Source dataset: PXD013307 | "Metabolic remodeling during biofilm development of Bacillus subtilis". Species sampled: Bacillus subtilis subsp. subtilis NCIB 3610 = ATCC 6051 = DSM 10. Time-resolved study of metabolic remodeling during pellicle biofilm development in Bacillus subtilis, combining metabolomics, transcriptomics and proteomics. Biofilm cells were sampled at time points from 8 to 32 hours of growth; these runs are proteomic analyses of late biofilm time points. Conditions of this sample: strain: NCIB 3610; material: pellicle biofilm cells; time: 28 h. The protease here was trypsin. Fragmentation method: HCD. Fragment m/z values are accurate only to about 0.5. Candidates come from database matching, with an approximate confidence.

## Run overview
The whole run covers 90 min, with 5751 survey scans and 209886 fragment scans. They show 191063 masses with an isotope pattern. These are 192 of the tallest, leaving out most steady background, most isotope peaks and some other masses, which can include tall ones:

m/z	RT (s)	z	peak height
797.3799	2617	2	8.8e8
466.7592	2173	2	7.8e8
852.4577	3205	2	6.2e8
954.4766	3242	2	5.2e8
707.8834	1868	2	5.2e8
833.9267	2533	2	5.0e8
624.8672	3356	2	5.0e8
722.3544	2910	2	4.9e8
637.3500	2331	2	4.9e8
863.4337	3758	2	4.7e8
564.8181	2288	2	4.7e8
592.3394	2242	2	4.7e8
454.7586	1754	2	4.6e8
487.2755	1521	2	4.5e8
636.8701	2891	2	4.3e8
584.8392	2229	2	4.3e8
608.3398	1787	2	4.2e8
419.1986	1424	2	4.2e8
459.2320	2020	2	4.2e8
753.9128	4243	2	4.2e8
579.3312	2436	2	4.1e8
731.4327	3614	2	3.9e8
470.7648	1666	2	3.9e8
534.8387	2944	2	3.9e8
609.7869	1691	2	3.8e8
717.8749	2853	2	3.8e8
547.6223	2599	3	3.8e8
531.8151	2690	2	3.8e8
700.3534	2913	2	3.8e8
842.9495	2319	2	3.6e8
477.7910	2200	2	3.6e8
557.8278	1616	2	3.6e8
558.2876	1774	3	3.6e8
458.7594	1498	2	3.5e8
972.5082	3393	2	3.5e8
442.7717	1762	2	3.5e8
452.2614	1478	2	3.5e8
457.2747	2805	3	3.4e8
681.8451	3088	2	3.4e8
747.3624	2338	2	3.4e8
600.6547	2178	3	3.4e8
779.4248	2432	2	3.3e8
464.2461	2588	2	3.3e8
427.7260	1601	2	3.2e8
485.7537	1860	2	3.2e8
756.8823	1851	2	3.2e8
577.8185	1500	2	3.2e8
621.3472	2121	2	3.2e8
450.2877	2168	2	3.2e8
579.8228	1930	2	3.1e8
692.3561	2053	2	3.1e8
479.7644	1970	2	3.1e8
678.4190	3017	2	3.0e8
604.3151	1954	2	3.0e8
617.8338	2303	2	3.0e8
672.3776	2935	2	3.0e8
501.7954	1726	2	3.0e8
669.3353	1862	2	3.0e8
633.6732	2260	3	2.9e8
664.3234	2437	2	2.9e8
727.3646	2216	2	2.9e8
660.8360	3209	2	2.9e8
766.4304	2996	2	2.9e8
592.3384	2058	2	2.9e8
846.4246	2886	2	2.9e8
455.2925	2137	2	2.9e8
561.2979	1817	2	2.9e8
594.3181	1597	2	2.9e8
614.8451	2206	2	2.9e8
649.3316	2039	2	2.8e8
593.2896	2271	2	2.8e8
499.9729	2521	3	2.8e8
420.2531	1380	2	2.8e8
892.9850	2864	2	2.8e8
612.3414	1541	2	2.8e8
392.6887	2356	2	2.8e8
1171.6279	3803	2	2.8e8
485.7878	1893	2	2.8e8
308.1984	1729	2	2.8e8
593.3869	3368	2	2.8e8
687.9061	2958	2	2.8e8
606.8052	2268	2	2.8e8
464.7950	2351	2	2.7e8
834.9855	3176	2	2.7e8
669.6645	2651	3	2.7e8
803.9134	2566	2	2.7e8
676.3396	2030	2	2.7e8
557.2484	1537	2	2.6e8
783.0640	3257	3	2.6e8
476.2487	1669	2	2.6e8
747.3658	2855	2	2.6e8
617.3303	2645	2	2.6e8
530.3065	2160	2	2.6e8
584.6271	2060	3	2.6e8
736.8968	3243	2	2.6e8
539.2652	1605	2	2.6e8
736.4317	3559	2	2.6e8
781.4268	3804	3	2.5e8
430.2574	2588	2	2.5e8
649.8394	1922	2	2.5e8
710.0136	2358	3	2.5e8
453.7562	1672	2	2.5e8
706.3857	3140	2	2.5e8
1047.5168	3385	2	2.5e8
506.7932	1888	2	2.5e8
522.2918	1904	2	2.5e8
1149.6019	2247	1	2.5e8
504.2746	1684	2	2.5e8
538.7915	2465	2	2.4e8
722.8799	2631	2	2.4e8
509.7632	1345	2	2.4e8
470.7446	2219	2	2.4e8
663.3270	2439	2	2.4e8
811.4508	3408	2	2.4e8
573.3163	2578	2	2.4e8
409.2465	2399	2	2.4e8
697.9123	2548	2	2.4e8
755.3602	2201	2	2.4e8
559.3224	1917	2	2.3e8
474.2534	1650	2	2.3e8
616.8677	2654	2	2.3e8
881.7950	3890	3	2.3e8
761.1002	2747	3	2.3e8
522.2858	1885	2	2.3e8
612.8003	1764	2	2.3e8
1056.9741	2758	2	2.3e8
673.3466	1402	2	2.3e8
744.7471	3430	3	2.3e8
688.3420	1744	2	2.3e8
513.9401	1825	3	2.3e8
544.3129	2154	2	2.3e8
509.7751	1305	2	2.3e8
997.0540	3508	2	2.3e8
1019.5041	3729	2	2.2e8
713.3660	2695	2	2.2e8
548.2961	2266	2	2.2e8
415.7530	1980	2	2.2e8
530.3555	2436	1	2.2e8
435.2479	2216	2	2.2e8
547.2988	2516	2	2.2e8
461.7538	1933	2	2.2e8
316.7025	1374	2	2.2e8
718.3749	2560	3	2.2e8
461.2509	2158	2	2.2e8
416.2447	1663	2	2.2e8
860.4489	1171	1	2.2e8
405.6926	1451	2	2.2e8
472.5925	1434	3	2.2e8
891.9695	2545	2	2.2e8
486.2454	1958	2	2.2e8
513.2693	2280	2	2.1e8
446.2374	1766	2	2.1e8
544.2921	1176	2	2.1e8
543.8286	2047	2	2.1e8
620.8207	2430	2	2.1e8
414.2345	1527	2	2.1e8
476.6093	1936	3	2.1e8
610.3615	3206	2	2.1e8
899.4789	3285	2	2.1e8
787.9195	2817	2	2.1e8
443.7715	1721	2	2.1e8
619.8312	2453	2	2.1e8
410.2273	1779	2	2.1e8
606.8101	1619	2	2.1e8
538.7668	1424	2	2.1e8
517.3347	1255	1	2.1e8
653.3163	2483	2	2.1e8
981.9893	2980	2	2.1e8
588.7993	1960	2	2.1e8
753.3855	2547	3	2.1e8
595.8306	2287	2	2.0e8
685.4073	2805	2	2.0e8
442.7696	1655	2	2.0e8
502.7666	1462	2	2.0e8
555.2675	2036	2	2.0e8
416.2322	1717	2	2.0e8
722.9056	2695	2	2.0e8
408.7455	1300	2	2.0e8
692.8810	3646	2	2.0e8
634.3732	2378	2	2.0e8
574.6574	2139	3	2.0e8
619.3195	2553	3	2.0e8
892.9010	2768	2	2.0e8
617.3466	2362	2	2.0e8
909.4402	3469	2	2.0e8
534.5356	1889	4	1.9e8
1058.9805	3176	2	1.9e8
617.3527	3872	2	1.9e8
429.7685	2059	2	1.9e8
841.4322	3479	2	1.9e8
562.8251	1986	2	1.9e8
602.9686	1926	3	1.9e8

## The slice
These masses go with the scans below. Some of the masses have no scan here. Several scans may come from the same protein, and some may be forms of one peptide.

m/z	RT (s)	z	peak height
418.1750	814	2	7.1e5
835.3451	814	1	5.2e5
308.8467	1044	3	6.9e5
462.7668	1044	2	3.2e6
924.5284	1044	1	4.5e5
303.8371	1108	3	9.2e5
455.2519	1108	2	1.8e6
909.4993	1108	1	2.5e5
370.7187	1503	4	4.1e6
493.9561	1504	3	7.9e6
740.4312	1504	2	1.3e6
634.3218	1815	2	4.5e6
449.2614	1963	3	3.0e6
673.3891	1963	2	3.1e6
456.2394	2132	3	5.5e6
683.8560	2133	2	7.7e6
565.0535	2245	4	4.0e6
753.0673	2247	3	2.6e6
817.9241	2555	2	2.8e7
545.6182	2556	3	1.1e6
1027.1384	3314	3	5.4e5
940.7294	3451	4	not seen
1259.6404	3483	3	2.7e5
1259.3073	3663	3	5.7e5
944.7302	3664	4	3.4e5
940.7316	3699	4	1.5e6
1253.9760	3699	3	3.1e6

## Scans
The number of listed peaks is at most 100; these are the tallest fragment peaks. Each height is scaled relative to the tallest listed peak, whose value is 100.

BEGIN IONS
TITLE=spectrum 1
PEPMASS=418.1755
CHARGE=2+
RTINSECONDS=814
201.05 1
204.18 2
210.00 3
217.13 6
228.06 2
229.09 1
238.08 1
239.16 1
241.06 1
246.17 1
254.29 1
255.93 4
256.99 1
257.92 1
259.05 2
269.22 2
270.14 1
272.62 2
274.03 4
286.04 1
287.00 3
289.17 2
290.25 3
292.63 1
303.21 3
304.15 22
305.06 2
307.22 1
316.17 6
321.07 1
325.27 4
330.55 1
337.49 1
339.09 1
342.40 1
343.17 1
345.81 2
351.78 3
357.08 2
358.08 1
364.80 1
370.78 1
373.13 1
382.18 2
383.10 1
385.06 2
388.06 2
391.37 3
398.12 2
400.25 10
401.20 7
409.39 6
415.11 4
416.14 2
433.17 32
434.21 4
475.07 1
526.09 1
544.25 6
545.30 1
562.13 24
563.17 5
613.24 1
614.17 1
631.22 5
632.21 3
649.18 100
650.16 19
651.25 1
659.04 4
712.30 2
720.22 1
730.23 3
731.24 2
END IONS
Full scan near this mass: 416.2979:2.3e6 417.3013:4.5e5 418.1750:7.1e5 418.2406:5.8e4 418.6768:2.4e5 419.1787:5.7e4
Best candidate: DASEEER - 0.99
Peak labels: 274.03 -> b3; 287.00 -> y2-NH3; 304.15 -> y2; 415.11 -> y3-H2O; 433.17 -> y3; 434.21 -> y3 M+1; 544.25 -> y4-H2O; 545.30 -> y4-H2O M+1; 562.13 -> y4; 563.17 -> y4 M+1; 631.22 -> y5-H2O; 649.18 -> y5; 650.16 -> y5 M+1

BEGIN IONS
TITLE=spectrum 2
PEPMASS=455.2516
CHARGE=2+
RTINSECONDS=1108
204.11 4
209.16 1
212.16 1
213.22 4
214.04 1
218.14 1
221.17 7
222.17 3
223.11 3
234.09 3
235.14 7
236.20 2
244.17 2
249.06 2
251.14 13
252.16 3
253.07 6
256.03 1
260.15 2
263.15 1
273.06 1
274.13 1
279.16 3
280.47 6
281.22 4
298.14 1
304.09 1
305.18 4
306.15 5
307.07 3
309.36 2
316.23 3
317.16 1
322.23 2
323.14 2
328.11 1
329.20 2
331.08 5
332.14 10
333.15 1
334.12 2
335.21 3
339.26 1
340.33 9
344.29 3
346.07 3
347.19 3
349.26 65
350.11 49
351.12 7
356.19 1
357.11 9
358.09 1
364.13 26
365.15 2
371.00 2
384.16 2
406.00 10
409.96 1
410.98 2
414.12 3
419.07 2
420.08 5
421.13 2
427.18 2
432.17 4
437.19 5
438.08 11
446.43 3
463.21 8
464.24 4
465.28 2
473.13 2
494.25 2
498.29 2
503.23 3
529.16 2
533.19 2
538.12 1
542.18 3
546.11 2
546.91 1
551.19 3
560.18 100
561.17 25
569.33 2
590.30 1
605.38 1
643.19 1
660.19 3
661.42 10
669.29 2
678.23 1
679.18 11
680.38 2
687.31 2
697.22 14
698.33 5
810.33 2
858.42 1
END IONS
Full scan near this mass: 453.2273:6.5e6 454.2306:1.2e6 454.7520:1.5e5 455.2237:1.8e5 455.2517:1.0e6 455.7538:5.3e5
Best candidate: VLHPVC[+57.0215]GK - 0.99
Peak labels: 204.11 -> y2; 213.22 -> b2; 332.14 -> b3-H2O; 346.07 -> y3-H2O; 349.26 -> y6^2+; 364.13 -> y3; 365.15 -> y3 M+1; 406.00 -> y7^2+; 463.21 -> y4; 560.18 -> y5; 561.17 -> y5 M+1; 697.22 -> y6; 698.33 -> y6 M+1

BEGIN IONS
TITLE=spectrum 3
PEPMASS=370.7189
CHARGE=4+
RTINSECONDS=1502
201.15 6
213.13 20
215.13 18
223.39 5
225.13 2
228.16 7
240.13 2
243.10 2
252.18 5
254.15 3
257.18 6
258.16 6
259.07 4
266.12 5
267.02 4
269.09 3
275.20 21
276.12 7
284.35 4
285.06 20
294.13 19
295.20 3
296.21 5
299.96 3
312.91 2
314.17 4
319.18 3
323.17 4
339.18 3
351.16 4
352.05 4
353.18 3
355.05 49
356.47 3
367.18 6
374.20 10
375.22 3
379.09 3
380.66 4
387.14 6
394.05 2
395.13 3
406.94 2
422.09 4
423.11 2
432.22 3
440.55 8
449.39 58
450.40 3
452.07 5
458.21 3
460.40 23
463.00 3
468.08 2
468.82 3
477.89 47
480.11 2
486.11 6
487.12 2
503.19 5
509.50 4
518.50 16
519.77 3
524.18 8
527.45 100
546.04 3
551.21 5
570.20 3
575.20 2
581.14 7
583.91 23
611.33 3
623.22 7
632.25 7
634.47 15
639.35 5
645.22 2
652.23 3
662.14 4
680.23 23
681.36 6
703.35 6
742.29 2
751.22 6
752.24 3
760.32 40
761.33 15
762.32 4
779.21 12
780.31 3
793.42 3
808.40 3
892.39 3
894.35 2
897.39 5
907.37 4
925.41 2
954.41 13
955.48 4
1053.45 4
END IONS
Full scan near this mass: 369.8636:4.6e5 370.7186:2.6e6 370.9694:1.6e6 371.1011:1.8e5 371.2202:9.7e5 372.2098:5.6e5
Best candidate: LVTIVGHGAEEVKK - 0.99
Peak labels: 213.13 -> b2; 275.20 -> y2; 314.17 -> b3; 374.20 -> y3; 375.22 -> y3 M+1; 449.39 -> y8^2+; 477.89 -> y9^2+; 503.19 -> y4; 527.45 -> y10^2+; 583.91 -> y11^2+; 632.25 -> y5; 634.47 -> y12^2+; 703.35 -> y6; 760.32 -> y7; 761.33 -> y7 M+1; 897.39 -> y8; 954.41 -> y9; 955.48 -> y9 M+1; 1053.45 -> y10

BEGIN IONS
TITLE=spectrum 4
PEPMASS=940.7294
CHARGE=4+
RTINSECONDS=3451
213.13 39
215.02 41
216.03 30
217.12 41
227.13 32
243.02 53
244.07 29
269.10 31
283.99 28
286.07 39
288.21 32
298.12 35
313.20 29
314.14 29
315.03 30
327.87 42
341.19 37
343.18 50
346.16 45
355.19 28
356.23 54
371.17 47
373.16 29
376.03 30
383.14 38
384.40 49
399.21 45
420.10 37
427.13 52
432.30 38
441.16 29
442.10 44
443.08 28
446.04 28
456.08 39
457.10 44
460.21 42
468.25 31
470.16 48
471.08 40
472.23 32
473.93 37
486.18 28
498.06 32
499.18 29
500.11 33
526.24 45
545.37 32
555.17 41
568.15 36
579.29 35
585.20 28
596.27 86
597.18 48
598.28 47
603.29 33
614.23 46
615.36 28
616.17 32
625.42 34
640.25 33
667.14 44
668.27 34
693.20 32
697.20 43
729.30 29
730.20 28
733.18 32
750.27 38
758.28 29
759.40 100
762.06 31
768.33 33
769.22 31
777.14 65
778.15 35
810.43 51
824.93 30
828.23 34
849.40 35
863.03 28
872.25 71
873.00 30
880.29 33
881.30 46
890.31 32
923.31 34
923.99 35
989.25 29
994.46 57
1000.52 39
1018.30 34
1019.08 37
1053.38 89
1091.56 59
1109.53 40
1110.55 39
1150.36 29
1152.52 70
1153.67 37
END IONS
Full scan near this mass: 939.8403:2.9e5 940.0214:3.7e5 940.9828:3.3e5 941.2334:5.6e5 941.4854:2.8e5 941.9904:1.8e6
Best candidate: HMQNGVTLIDPMNTYISPDAVIGSDTVIYPGTVIK - 0.90
Peak labels: 441.16 -> b8^2+; 460.21 -> y4; 568.15 -> b5; 614.23 -> y6; 667.14 -> b6; 881.30 -> b8; 890.31 -> y8; 994.46 -> b9

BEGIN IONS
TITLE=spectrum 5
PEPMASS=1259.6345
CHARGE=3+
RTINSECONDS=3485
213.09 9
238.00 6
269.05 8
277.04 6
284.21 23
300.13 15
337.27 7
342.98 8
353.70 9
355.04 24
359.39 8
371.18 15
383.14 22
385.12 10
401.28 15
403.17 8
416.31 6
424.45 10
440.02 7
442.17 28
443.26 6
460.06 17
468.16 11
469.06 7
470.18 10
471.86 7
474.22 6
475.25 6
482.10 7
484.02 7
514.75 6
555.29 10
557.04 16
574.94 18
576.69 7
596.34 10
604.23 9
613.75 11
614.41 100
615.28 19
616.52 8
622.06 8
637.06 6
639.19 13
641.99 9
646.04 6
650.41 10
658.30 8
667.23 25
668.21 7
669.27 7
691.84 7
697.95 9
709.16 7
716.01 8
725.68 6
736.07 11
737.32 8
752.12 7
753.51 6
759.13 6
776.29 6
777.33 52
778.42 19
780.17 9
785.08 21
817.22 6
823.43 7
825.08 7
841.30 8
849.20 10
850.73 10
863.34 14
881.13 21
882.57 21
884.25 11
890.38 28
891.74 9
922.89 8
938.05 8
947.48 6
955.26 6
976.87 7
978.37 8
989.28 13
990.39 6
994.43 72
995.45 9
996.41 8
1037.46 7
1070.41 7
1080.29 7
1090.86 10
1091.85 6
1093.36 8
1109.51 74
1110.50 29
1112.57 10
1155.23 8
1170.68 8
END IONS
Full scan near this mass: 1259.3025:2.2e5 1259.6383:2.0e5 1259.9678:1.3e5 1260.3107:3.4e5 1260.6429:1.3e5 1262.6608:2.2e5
Best candidate: HMQNGVTLIDPM[+15.9949]N[+0.9840]TYISPDAVIGSDTVIYPGTVIK - 0.45; else HMQNGVTLIDPM[+15.9949]NTYISPDAVIGSDTVIYPGTVIK at M+1 - 0.30; else HMQN[+0.9840]GVTLIDPM[+15.9949]NTYISPDAVIGSDTVIYPGTVIK - 0.15
Peak labels for the leading candidate: 269.05 -> b2; 442.17 -> y4-H2O; 460.06 -> y4; 555.29 -> b10^2+; 596.34 -> y6-H2O; 614.41 -> y6; 615.28 -> y6 M+1; 667.23 -> b6; 668.21 -> b6 M+1; 777.33 -> y7; 778.42 -> y7 M+1; 863.34 -> b8-H2O; 881.13 -> b8; 890.38 -> y8; 922.89 -> y18^2+; 994.43 -> b9; 995.45 -> b9 M+1; 1109.51 -> b10; 1110.50 -> b10 M+1; 1155.23 -> y22^2+

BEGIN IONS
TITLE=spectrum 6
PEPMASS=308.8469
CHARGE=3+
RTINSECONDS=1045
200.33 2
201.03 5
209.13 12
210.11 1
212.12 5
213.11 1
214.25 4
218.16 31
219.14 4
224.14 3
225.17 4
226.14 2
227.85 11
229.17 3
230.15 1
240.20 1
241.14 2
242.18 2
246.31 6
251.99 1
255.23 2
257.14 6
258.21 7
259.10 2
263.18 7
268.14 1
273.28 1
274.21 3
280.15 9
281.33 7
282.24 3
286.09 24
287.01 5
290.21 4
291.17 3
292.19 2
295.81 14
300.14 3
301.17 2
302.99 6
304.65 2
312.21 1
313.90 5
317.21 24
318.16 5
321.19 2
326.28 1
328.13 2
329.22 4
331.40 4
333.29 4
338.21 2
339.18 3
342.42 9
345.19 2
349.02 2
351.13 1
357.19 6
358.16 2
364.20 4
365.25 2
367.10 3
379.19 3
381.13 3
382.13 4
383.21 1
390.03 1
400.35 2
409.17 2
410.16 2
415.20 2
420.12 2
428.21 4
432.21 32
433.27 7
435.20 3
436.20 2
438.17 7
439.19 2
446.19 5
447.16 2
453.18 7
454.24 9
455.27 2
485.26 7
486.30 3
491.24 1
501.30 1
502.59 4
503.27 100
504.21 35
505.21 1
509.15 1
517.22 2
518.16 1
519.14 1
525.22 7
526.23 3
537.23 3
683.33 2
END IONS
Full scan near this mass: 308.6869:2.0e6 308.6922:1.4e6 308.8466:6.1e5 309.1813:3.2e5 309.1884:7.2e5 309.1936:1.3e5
Best candidate: QLGTAHAVK - 0.99
Peak labels: 227.85 -> y4^2+; 295.81 -> b6-H2O^2+; 317.21 -> y3; 342.42 -> y7^2+; 454.24 -> y4; 455.27 -> y4 M+1; 525.22 -> y5; 526.23 -> y5 M+1; 683.33 -> y7

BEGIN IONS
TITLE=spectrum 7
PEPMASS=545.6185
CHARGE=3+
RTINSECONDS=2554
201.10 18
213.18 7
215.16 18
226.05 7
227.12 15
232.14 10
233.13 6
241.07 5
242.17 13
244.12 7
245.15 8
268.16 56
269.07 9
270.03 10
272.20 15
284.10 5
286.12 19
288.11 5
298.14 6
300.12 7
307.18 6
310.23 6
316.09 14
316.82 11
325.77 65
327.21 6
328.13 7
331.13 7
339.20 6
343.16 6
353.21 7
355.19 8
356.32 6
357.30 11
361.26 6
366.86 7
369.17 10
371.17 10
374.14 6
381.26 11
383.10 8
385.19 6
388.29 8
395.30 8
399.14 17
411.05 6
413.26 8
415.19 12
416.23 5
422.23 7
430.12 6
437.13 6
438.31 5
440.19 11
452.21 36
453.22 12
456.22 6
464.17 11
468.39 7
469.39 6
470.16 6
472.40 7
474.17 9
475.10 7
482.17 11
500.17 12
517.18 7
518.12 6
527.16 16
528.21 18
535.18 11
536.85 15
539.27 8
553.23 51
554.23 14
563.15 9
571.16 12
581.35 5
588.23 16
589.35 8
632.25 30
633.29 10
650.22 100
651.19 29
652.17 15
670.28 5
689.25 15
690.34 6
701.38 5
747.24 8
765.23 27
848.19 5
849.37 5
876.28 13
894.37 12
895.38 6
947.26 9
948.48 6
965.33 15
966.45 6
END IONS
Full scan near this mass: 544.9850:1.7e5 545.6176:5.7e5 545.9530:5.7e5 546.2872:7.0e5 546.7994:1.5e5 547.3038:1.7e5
Best candidate: ATILTAVAEDPTGYGR - 0.99
Peak labels: 232.14 -> y2; 268.16 -> b3-H2O; 286.12 -> b3; 325.77 -> y6^2+; 371.17 -> b8^2+ or a4; 399.14 -> b4; 452.21 -> y4; 453.22 -> y4 M+1; 482.17 -> b5-H2O; 500.17 -> b5; 535.18 -> y5-H2O; 553.23 -> y5; 554.23 -> y5 M+1; 571.16 -> b6; 632.25 -> y6-H2O; 633.29 -> y6-H2O M+1; 650.22 -> y6; 651.19 -> y6 M+1; 670.28 -> b7; 747.24 -> y7-H2O; 765.23 -> y7; 894.37 -> y8; 895.38 -> y8 M+1; 965.33 -> y9; 966.45 -> y9 M+1

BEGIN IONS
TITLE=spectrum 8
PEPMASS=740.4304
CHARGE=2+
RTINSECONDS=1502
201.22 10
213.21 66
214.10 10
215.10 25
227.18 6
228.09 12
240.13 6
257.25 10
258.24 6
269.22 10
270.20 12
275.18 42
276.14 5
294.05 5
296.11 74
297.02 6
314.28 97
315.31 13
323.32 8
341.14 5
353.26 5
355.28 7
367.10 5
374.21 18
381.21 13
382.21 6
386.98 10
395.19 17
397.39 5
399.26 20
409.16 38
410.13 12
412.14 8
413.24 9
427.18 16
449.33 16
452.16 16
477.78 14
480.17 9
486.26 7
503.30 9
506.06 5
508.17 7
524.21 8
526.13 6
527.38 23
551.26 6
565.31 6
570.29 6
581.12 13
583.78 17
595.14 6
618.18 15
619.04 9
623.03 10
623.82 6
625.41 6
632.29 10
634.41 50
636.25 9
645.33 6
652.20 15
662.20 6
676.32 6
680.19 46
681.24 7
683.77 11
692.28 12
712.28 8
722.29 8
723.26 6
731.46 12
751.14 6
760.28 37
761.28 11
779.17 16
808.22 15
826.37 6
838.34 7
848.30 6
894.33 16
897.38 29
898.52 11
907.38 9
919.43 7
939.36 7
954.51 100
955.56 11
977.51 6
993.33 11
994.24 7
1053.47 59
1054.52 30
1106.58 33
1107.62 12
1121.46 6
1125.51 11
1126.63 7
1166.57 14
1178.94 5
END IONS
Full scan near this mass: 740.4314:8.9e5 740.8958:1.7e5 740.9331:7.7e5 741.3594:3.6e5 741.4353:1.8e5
The same neutral mass as scan 3, at another charge and at about the same time. Recurring here: scan 3's y8, y8^2+, y9, y9^2+, y10, y10^2+, y11^2+ and y12^2+.
Best candidate: LVTIVGHGAEEVKK - 0.99
Peak labels: 213.21 -> b2; 257.25 -> y2-H2O; 275.18 -> y2; 296.11 -> b3-H2O; 314.28 -> b3; 374.21 -> y3; 399.26 -> a4; 409.16 -> b4-H2O; 410.13 -> b4-H2O M+1; 427.18 -> b4; 449.33 -> y8^2+; 477.78 -> y9^2+; 486.26 -> y4-NH3; 503.30 -> y4; 527.38 -> y10^2+; 565.31 -> b6-H2O; 583.78 -> y11^2+; 632.29 -> y5; 634.41 -> y12^2+; 731.46 -> parent-H2O^2+; 760.28 -> y7; 761.28 -> y7 M+1; 848.30 -> b9; 897.38 -> y8; 898.52 -> y8 M+1; 954.51 -> y9; 955.56 -> y9 M+1; 977.51 -> b10; 1053.47 -> y10; 1054.52 -> y10 M+1; 1106.58 -> b11; 1107.62 -> b11 M+1; 1166.57 -> y11

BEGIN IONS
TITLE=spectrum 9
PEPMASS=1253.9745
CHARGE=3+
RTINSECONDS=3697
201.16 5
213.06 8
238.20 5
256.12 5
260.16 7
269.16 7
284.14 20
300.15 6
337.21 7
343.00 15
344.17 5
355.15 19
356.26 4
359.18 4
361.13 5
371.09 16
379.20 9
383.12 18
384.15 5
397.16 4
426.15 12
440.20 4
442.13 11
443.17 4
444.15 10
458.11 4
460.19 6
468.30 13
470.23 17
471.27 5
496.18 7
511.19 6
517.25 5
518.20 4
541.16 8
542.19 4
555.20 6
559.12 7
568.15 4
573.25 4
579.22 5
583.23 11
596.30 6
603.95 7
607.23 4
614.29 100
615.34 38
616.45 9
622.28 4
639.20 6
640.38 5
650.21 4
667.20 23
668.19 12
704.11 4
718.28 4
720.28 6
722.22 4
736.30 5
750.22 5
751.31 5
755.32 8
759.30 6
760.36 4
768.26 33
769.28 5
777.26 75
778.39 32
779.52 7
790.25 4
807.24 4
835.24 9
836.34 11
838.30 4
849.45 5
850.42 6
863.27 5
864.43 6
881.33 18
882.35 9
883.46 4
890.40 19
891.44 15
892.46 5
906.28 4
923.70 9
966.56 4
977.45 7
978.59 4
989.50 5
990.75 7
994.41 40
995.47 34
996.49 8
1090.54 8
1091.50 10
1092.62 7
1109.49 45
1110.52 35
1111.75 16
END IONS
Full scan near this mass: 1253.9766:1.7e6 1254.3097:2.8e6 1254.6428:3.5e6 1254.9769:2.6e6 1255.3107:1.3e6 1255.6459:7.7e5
The same neutral mass as scan 4, in a different charge state, but 4 min later. Recurring here: that scan's b5, b6, b8, b9, y4, y6 and y8.
Best candidate: HMQNGVTLIDPMNTYISPDAVIGSDTVIYPGTVIK - 0.99
Peak labels: 260.16 -> y2; 269.16 -> b2; 359.18 -> y3; 397.16 -> b3; 442.13 -> y4-H2O; 460.19 -> y4; 511.19 -> b4; 517.25 -> y5; 568.15 -> b5; 596.30 -> y6-H2O; 614.29 -> y6; 615.34 -> y6 M+1; 650.21 -> b6-NH3; 667.20 -> b6; 668.19 -> b6 M+1; 750.22 -> b7-H2O; 768.26 -> b7; 769.28 -> b7 M+1; 777.26 -> y7 or b14^2+; 881.33 -> b8; 882.35 -> b8 M+1; 890.40 -> y8; 977.45 -> b9-NH3; 978.59 -> b9-NH3 M+1; 989.50 -> y9; 994.41 -> b9; 1090.54 -> y10; 1109.49 -> b10; 1110.52 -> b10 M+1

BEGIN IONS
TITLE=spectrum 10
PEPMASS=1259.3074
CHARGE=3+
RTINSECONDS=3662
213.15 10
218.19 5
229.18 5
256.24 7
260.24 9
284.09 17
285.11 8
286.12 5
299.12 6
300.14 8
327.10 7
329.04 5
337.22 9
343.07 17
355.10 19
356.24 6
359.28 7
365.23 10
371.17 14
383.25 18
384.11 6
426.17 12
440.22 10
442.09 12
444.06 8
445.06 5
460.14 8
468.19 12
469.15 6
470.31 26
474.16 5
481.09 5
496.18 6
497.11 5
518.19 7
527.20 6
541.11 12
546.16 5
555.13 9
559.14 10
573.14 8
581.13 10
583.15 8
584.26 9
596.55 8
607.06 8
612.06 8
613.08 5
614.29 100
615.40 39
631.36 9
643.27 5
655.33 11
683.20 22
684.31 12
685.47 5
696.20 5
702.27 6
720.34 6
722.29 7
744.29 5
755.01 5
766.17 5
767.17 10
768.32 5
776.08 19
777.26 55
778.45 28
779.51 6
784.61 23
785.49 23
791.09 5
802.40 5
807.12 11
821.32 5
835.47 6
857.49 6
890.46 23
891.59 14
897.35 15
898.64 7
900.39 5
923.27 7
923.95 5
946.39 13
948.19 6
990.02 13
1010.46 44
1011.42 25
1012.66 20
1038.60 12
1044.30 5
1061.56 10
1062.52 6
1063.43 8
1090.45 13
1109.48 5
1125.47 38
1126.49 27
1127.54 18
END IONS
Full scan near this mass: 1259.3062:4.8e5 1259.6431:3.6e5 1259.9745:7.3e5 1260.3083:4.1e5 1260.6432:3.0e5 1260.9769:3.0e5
Relative to scan 9, the neutral mass is about 16.00 Da heavier. The peaks in common include that scan's y2, y3, y6, y8 and y10. Moved by the same mass: that scan's b4 to 527.20, b5 to 584.26, b6 to 683.20, b8 to 897.35, b9 to 1010.46.
Best candidate: HM[+15.9949]QNGVTLIDPMNTYISPDAVIGSDTVIYPGTVIK - 0.99
Peak labels: 260.24 -> y2; 359.28 -> y3; 527.20 -> b4; 584.26 -> b5; 614.29 -> y6; 615.40 -> y6 M+1; 683.20 -> b6; 684.31 -> b6 M+1; 777.26 -> y7; 778.45 -> y7 M+1; 890.46 -> y8; 891.59 -> y8 M+1; 897.35 -> b8; 1010.46 -> b9; 1011.42 -> b9 M+1; 1090.45 -> y10; 1125.47 -> b10; 1126.49 -> b10 M+1

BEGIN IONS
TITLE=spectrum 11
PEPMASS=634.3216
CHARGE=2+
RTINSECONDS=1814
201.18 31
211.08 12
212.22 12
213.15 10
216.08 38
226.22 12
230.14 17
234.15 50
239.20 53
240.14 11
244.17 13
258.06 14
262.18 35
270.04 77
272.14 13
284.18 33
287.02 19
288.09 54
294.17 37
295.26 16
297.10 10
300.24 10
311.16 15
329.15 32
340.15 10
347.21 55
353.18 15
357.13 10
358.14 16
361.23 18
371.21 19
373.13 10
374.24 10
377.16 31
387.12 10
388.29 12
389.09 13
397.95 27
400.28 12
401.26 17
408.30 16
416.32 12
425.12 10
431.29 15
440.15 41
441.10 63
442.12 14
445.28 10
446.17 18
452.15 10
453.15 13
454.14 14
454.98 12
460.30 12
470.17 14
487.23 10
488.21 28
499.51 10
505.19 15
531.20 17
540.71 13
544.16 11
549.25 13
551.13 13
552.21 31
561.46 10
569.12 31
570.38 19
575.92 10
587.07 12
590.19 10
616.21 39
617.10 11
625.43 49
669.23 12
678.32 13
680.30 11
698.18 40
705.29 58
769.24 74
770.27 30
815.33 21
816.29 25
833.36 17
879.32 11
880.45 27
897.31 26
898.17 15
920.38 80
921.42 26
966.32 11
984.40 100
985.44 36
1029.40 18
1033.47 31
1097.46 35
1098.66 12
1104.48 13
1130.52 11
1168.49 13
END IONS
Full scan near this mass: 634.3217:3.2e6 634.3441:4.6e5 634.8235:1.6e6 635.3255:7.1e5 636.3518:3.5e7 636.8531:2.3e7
Best candidate: VALSQAEQFM[+15.9949]K - 0.99
Peak labels: 284.18 -> b3; 294.17 -> y2; 353.18 -> b4-H2O; 371.21 -> b4; 441.10 -> y3; 442.12 -> y3 M+1; 549.25 -> y9^2+; 551.13 -> y4-H2O; 552.21 -> b6-H2O or y4-NH3; 569.12 -> y4; 625.43 -> parent-H2O^2+; 698.18 -> y5; 769.24 -> y6; 770.27 -> y6 M+1; 879.32 -> y7-H2O; 897.31 -> y7; 898.17 -> y7 M+1; 966.32 -> y8-H2O; 984.40 -> y8; 985.44 -> y8 M+1; 1097.46 -> y9; 1098.66 -> y9 M+1; 1168.49 -> y10

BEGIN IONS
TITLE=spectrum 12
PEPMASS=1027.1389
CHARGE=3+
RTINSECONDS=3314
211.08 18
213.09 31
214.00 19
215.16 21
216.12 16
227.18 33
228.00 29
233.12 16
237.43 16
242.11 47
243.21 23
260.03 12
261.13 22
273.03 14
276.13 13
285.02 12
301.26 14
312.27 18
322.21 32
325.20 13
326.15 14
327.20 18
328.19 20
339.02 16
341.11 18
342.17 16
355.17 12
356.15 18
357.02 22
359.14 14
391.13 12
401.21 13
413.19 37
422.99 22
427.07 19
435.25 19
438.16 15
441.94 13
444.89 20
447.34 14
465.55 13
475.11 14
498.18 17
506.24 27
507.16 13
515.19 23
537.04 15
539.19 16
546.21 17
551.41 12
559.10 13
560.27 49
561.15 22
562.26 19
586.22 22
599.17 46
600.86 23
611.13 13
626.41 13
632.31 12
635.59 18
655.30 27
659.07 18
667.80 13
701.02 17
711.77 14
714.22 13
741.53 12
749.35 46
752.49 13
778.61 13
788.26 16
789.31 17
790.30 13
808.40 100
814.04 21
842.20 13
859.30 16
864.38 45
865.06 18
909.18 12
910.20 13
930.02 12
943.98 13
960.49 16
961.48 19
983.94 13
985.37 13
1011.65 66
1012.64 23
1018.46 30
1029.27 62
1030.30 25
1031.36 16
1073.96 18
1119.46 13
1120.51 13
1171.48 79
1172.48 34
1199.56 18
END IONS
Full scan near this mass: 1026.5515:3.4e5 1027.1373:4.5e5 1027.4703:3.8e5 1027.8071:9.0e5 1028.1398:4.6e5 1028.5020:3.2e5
Best candidate: DASEEERLVTEINTGTYC[+57.0215]FDNEALFR - 0.90
Peak labels: 322.21 -> y2; 435.25 -> y3; 506.24 -> y4; 749.35 -> y6; 864.38 -> y7; 1011.65 -> y8; 1012.64 -> y8 M+1; 1171.48 -> y9; 1172.48 -> y9 M+1

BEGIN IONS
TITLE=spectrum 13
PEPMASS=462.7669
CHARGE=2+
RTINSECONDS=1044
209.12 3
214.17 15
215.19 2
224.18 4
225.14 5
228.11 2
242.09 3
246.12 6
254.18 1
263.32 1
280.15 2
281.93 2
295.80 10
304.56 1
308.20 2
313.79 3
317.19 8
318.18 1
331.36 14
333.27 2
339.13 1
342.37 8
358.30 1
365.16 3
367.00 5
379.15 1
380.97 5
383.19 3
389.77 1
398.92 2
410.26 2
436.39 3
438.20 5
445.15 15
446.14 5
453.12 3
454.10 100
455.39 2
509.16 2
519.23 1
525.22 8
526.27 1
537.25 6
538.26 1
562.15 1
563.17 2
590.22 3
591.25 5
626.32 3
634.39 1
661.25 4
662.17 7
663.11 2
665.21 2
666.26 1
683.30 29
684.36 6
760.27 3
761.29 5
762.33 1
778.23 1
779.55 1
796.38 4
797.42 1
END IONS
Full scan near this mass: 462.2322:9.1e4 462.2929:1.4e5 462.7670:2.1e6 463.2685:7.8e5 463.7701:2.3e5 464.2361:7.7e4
Same neutral mass as scan 6, in a different charge state and at about the same time. Recurring here: scan 6's y3, y5 and y7.
Best candidate: QLGTAHAVK - 0.99
Peak labels: 214.17 -> a2; 224.18 -> b2-H2O; 225.14 -> b2-NH3; 242.09 -> b2; 246.12 -> y2; 295.80 -> b6-H2O^2+; 317.19 -> y3; 383.19 -> b4-NH3; 453.12 -> b5-H2O; 525.22 -> y5; 526.27 -> y5 M+1; 590.22 -> b6-H2O; 591.25 -> b6-NH3; 626.32 -> y6; 661.25 -> b7-H2O; 662.17 -> b7-NH3; 663.11 -> b7-NH3 M+1; 665.21 -> y7-H2O; 683.30 -> y7; 684.36 -> y7 M+1; 760.27 -> b8-H2O; 761.29 -> b8-NH3; 762.33 -> b8-NH3 M+1; 796.38 -> y8; 797.42 -> y8 M+1

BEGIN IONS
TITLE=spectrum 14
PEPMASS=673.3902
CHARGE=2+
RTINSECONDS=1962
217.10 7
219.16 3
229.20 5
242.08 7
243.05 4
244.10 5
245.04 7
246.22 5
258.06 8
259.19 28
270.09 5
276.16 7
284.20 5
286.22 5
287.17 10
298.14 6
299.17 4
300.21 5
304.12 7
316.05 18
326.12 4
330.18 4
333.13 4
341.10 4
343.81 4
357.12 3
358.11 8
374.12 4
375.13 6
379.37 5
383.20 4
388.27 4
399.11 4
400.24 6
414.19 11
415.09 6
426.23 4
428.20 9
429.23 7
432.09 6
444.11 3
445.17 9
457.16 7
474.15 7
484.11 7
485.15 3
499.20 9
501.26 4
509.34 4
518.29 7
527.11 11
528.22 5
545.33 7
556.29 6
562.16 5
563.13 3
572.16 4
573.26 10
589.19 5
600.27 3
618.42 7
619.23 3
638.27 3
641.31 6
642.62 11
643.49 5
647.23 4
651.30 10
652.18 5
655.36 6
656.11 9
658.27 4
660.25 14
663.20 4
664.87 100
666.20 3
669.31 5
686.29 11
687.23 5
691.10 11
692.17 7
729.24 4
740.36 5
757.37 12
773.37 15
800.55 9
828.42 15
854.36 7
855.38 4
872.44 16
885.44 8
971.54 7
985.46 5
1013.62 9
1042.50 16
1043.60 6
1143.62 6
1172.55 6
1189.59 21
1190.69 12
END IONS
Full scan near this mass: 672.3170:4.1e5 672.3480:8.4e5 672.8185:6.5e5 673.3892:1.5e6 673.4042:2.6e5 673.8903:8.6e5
Best candidate: RFAVVLAAGQGTR - 0.99
Peak labels: 258.06 -> y2-H2O; 287.17 -> b2-NH3; 304.12 -> b2; 316.05 -> y3-NH3; 333.13 -> y3; 357.12 -> b3-H2O; 358.11 -> b3-NH3; 375.13 -> b3; 444.11 -> y4-NH3; 457.16 -> b4-NH3; 474.15 -> b4; 518.29 -> y5; 545.33 -> a5; 556.29 -> b5-NH3; 572.16 -> y6-NH3; 573.26 -> b5; 589.19 -> y6; 660.25 -> y7; 669.31 -> b6-NH3; 686.29 -> b6; 687.23 -> b6 M+1; 740.36 -> b7-NH3; 757.37 -> b7; 773.37 -> y8; 828.42 -> b8; 854.36 -> y9-H2O; 872.44 -> y9; 885.44 -> b9; 971.54 -> y10; 1013.62 -> b10; 1042.50 -> y11; 1043.60 -> y11 M+1; 1143.62 -> a12; 1172.55 -> y12-NH3; 1189.59 -> y12; 1190.69 -> y12 M+1

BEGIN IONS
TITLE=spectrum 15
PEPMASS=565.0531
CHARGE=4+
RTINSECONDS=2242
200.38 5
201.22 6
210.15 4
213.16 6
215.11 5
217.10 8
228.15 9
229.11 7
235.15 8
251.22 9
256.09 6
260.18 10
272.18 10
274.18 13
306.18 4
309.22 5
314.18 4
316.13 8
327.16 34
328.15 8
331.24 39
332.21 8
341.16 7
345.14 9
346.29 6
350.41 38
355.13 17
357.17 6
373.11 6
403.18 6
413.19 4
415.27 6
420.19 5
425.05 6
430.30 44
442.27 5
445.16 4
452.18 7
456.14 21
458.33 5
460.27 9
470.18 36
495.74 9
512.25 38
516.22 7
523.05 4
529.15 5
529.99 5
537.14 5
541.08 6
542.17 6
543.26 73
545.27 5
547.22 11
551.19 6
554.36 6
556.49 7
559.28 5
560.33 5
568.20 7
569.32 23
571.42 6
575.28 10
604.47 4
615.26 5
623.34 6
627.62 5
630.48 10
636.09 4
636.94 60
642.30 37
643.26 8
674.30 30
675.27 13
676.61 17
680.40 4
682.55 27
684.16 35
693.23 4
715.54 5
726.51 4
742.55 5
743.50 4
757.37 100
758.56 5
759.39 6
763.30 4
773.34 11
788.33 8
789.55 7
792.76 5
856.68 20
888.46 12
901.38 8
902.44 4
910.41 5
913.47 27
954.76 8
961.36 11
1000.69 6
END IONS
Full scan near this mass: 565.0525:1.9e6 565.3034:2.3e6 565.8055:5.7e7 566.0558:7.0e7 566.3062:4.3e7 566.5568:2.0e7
Best candidate: VLHPVC[+57.0215]GKPMVEHVVDEALK - 0.99
Peak labels: 213.16 -> b2; 260.18 -> y2; 331.24 -> y3; 350.41 -> b3; 460.27 -> y4; 495.74 -> b13^3+; 575.28 -> y5; 636.94 -> y17^3+; 674.30 -> y6; 675.27 -> y6 M+1; 682.55 -> y18^3+; 684.16 -> y12^2+; 763.30 -> b7; 773.34 -> y7; 856.68 -> y15^2+; 910.41 -> y8

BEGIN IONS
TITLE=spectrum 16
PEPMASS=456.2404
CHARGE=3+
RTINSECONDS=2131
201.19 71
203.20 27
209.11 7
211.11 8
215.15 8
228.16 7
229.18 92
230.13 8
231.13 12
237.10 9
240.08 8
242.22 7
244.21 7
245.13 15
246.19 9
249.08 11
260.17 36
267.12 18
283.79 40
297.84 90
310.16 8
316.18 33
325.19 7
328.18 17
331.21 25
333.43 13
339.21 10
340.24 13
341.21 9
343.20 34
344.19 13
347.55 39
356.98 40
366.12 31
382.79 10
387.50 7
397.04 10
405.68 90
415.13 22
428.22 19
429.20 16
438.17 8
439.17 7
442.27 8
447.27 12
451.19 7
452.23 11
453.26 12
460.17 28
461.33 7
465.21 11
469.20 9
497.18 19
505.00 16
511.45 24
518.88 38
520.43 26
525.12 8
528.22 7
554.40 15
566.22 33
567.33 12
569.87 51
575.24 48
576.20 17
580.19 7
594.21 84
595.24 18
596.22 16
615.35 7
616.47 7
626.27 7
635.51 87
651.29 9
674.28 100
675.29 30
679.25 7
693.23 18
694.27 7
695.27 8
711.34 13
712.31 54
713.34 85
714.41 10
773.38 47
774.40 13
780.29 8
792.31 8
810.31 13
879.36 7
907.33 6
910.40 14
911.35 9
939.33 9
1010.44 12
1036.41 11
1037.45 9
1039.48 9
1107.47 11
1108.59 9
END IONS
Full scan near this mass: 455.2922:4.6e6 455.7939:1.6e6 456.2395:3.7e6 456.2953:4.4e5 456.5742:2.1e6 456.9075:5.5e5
Relative to scan 15, the neutral mass is about 890.48 Da lighter. Shared peaks include scan 15's y2, y3, y4, y5, y6, y7 and y8.
Best candidate: PMVEHVVDEALK - 0.99
Peak labels: 201.19 -> a2; 229.18 -> b2 or b4^2+; 242.22 -> y2-H2O; 260.17 -> y2; 297.84 -> b5^2+; 310.16 -> b3-H2O; 328.18 -> b3; 331.21 -> y3; 347.55 -> b6^2+ or y9^3+; 460.17 -> y4; 461.33 -> y4 M+1; 518.88 -> b9^2+; 520.43 -> y9^2+; 554.40 -> b10^2+; 569.87 -> y10^2+; 575.24 -> y5; 594.21 -> b5; 595.24 -> b5 M+1; 626.27 -> y11-H2O^2+; 635.51 -> y11^2+; 674.28 -> y6; 675.29 -> y6 M+1; 693.23 -> b6; 694.27 -> b6 M+1; 773.38 -> y7; 774.40 -> y7 M+1; 792.31 -> b7; 907.33 -> b8; 910.40 -> y8; 911.35 -> y8 M+1; 1036.41 -> b9; 1037.45 -> b9 M+1; 1039.48 -> y9; 1107.47 -> b10; 1108.59 -> b10 M+1

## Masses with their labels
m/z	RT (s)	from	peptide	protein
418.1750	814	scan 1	DASEEER	glmU
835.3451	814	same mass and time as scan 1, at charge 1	DASEEER	glmU
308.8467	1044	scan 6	QLGTAHAVK	glmU
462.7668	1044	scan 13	QLGTAHAVK	glmU
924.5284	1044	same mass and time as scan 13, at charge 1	QLGTAHAVK	glmU
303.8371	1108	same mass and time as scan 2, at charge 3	VLHPVC[+57.0215]GK	glmU
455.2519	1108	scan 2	VLHPVC[+57.0215]GK	glmU
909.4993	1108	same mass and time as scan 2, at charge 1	VLHPVC[+57.0215]GK	glmU
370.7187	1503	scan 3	LVTIVGHGAEEVKK	glmU
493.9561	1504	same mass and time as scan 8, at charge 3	LVTIVGHGAEEVKK	glmU
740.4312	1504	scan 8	LVTIVGHGAEEVKK	glmU
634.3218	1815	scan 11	VALSQAEQFM[+15.9949]K	glmU
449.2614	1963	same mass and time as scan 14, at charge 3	RFAVVLAAGQGTR	glmU
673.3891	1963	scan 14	RFAVVLAAGQGTR	glmU
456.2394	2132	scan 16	PMVEHVVDEALK	glmU
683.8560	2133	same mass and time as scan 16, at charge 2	PMVEHVVDEALK	glmU
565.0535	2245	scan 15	VLHPVC[+57.0215]GKPMVEHVVDEALK	glmU
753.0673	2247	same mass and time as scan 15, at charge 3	VLHPVC[+57.0215]GKPMVEHVVDEALK	glmU
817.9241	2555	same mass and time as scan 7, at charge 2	ATILTAVAEDPTGYGR	a variant or close relative of glmU
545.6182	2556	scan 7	ATILTAVAEDPTGYGR	a variant or close relative of glmU
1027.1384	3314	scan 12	DASEEERLVTEINTGTYC[+57.0215]FDNEALFR	glmU
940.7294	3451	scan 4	HMQNGVTLIDPMNTYISPDAVIGSDTVIYPGTVIK	glmU
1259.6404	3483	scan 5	HMQNGVTLIDPM[+15.9949]N[+0.9840]TYISPDAVIGSDTVIYPGTVIK (uncertain)	glmU
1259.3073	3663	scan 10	HM[+15.9949]QNGVTLIDPMNTYISPDAVIGSDTVIYPGTVIK	glmU
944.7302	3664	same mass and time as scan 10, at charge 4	HM[+15.9949]QNGVTLIDPMNTYISPDAVIGSDTVIYPGTVIK	glmU
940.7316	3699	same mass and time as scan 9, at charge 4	HMQNGVTLIDPMNTYISPDAVIGSDTVIYPGTVIK	glmU
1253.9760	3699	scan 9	HMQNGVTLIDPMNTYISPDAVIGSDTVIYPGTVIK	glmU

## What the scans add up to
- Scans 1, 2, 3, 4, 5, 6, 7, 8, 9, 10, 11, 12, 13, 14, 15 and 16: 11 peptides of Bifunctional protein GlmU (glmU, P14192) or of its close relatives.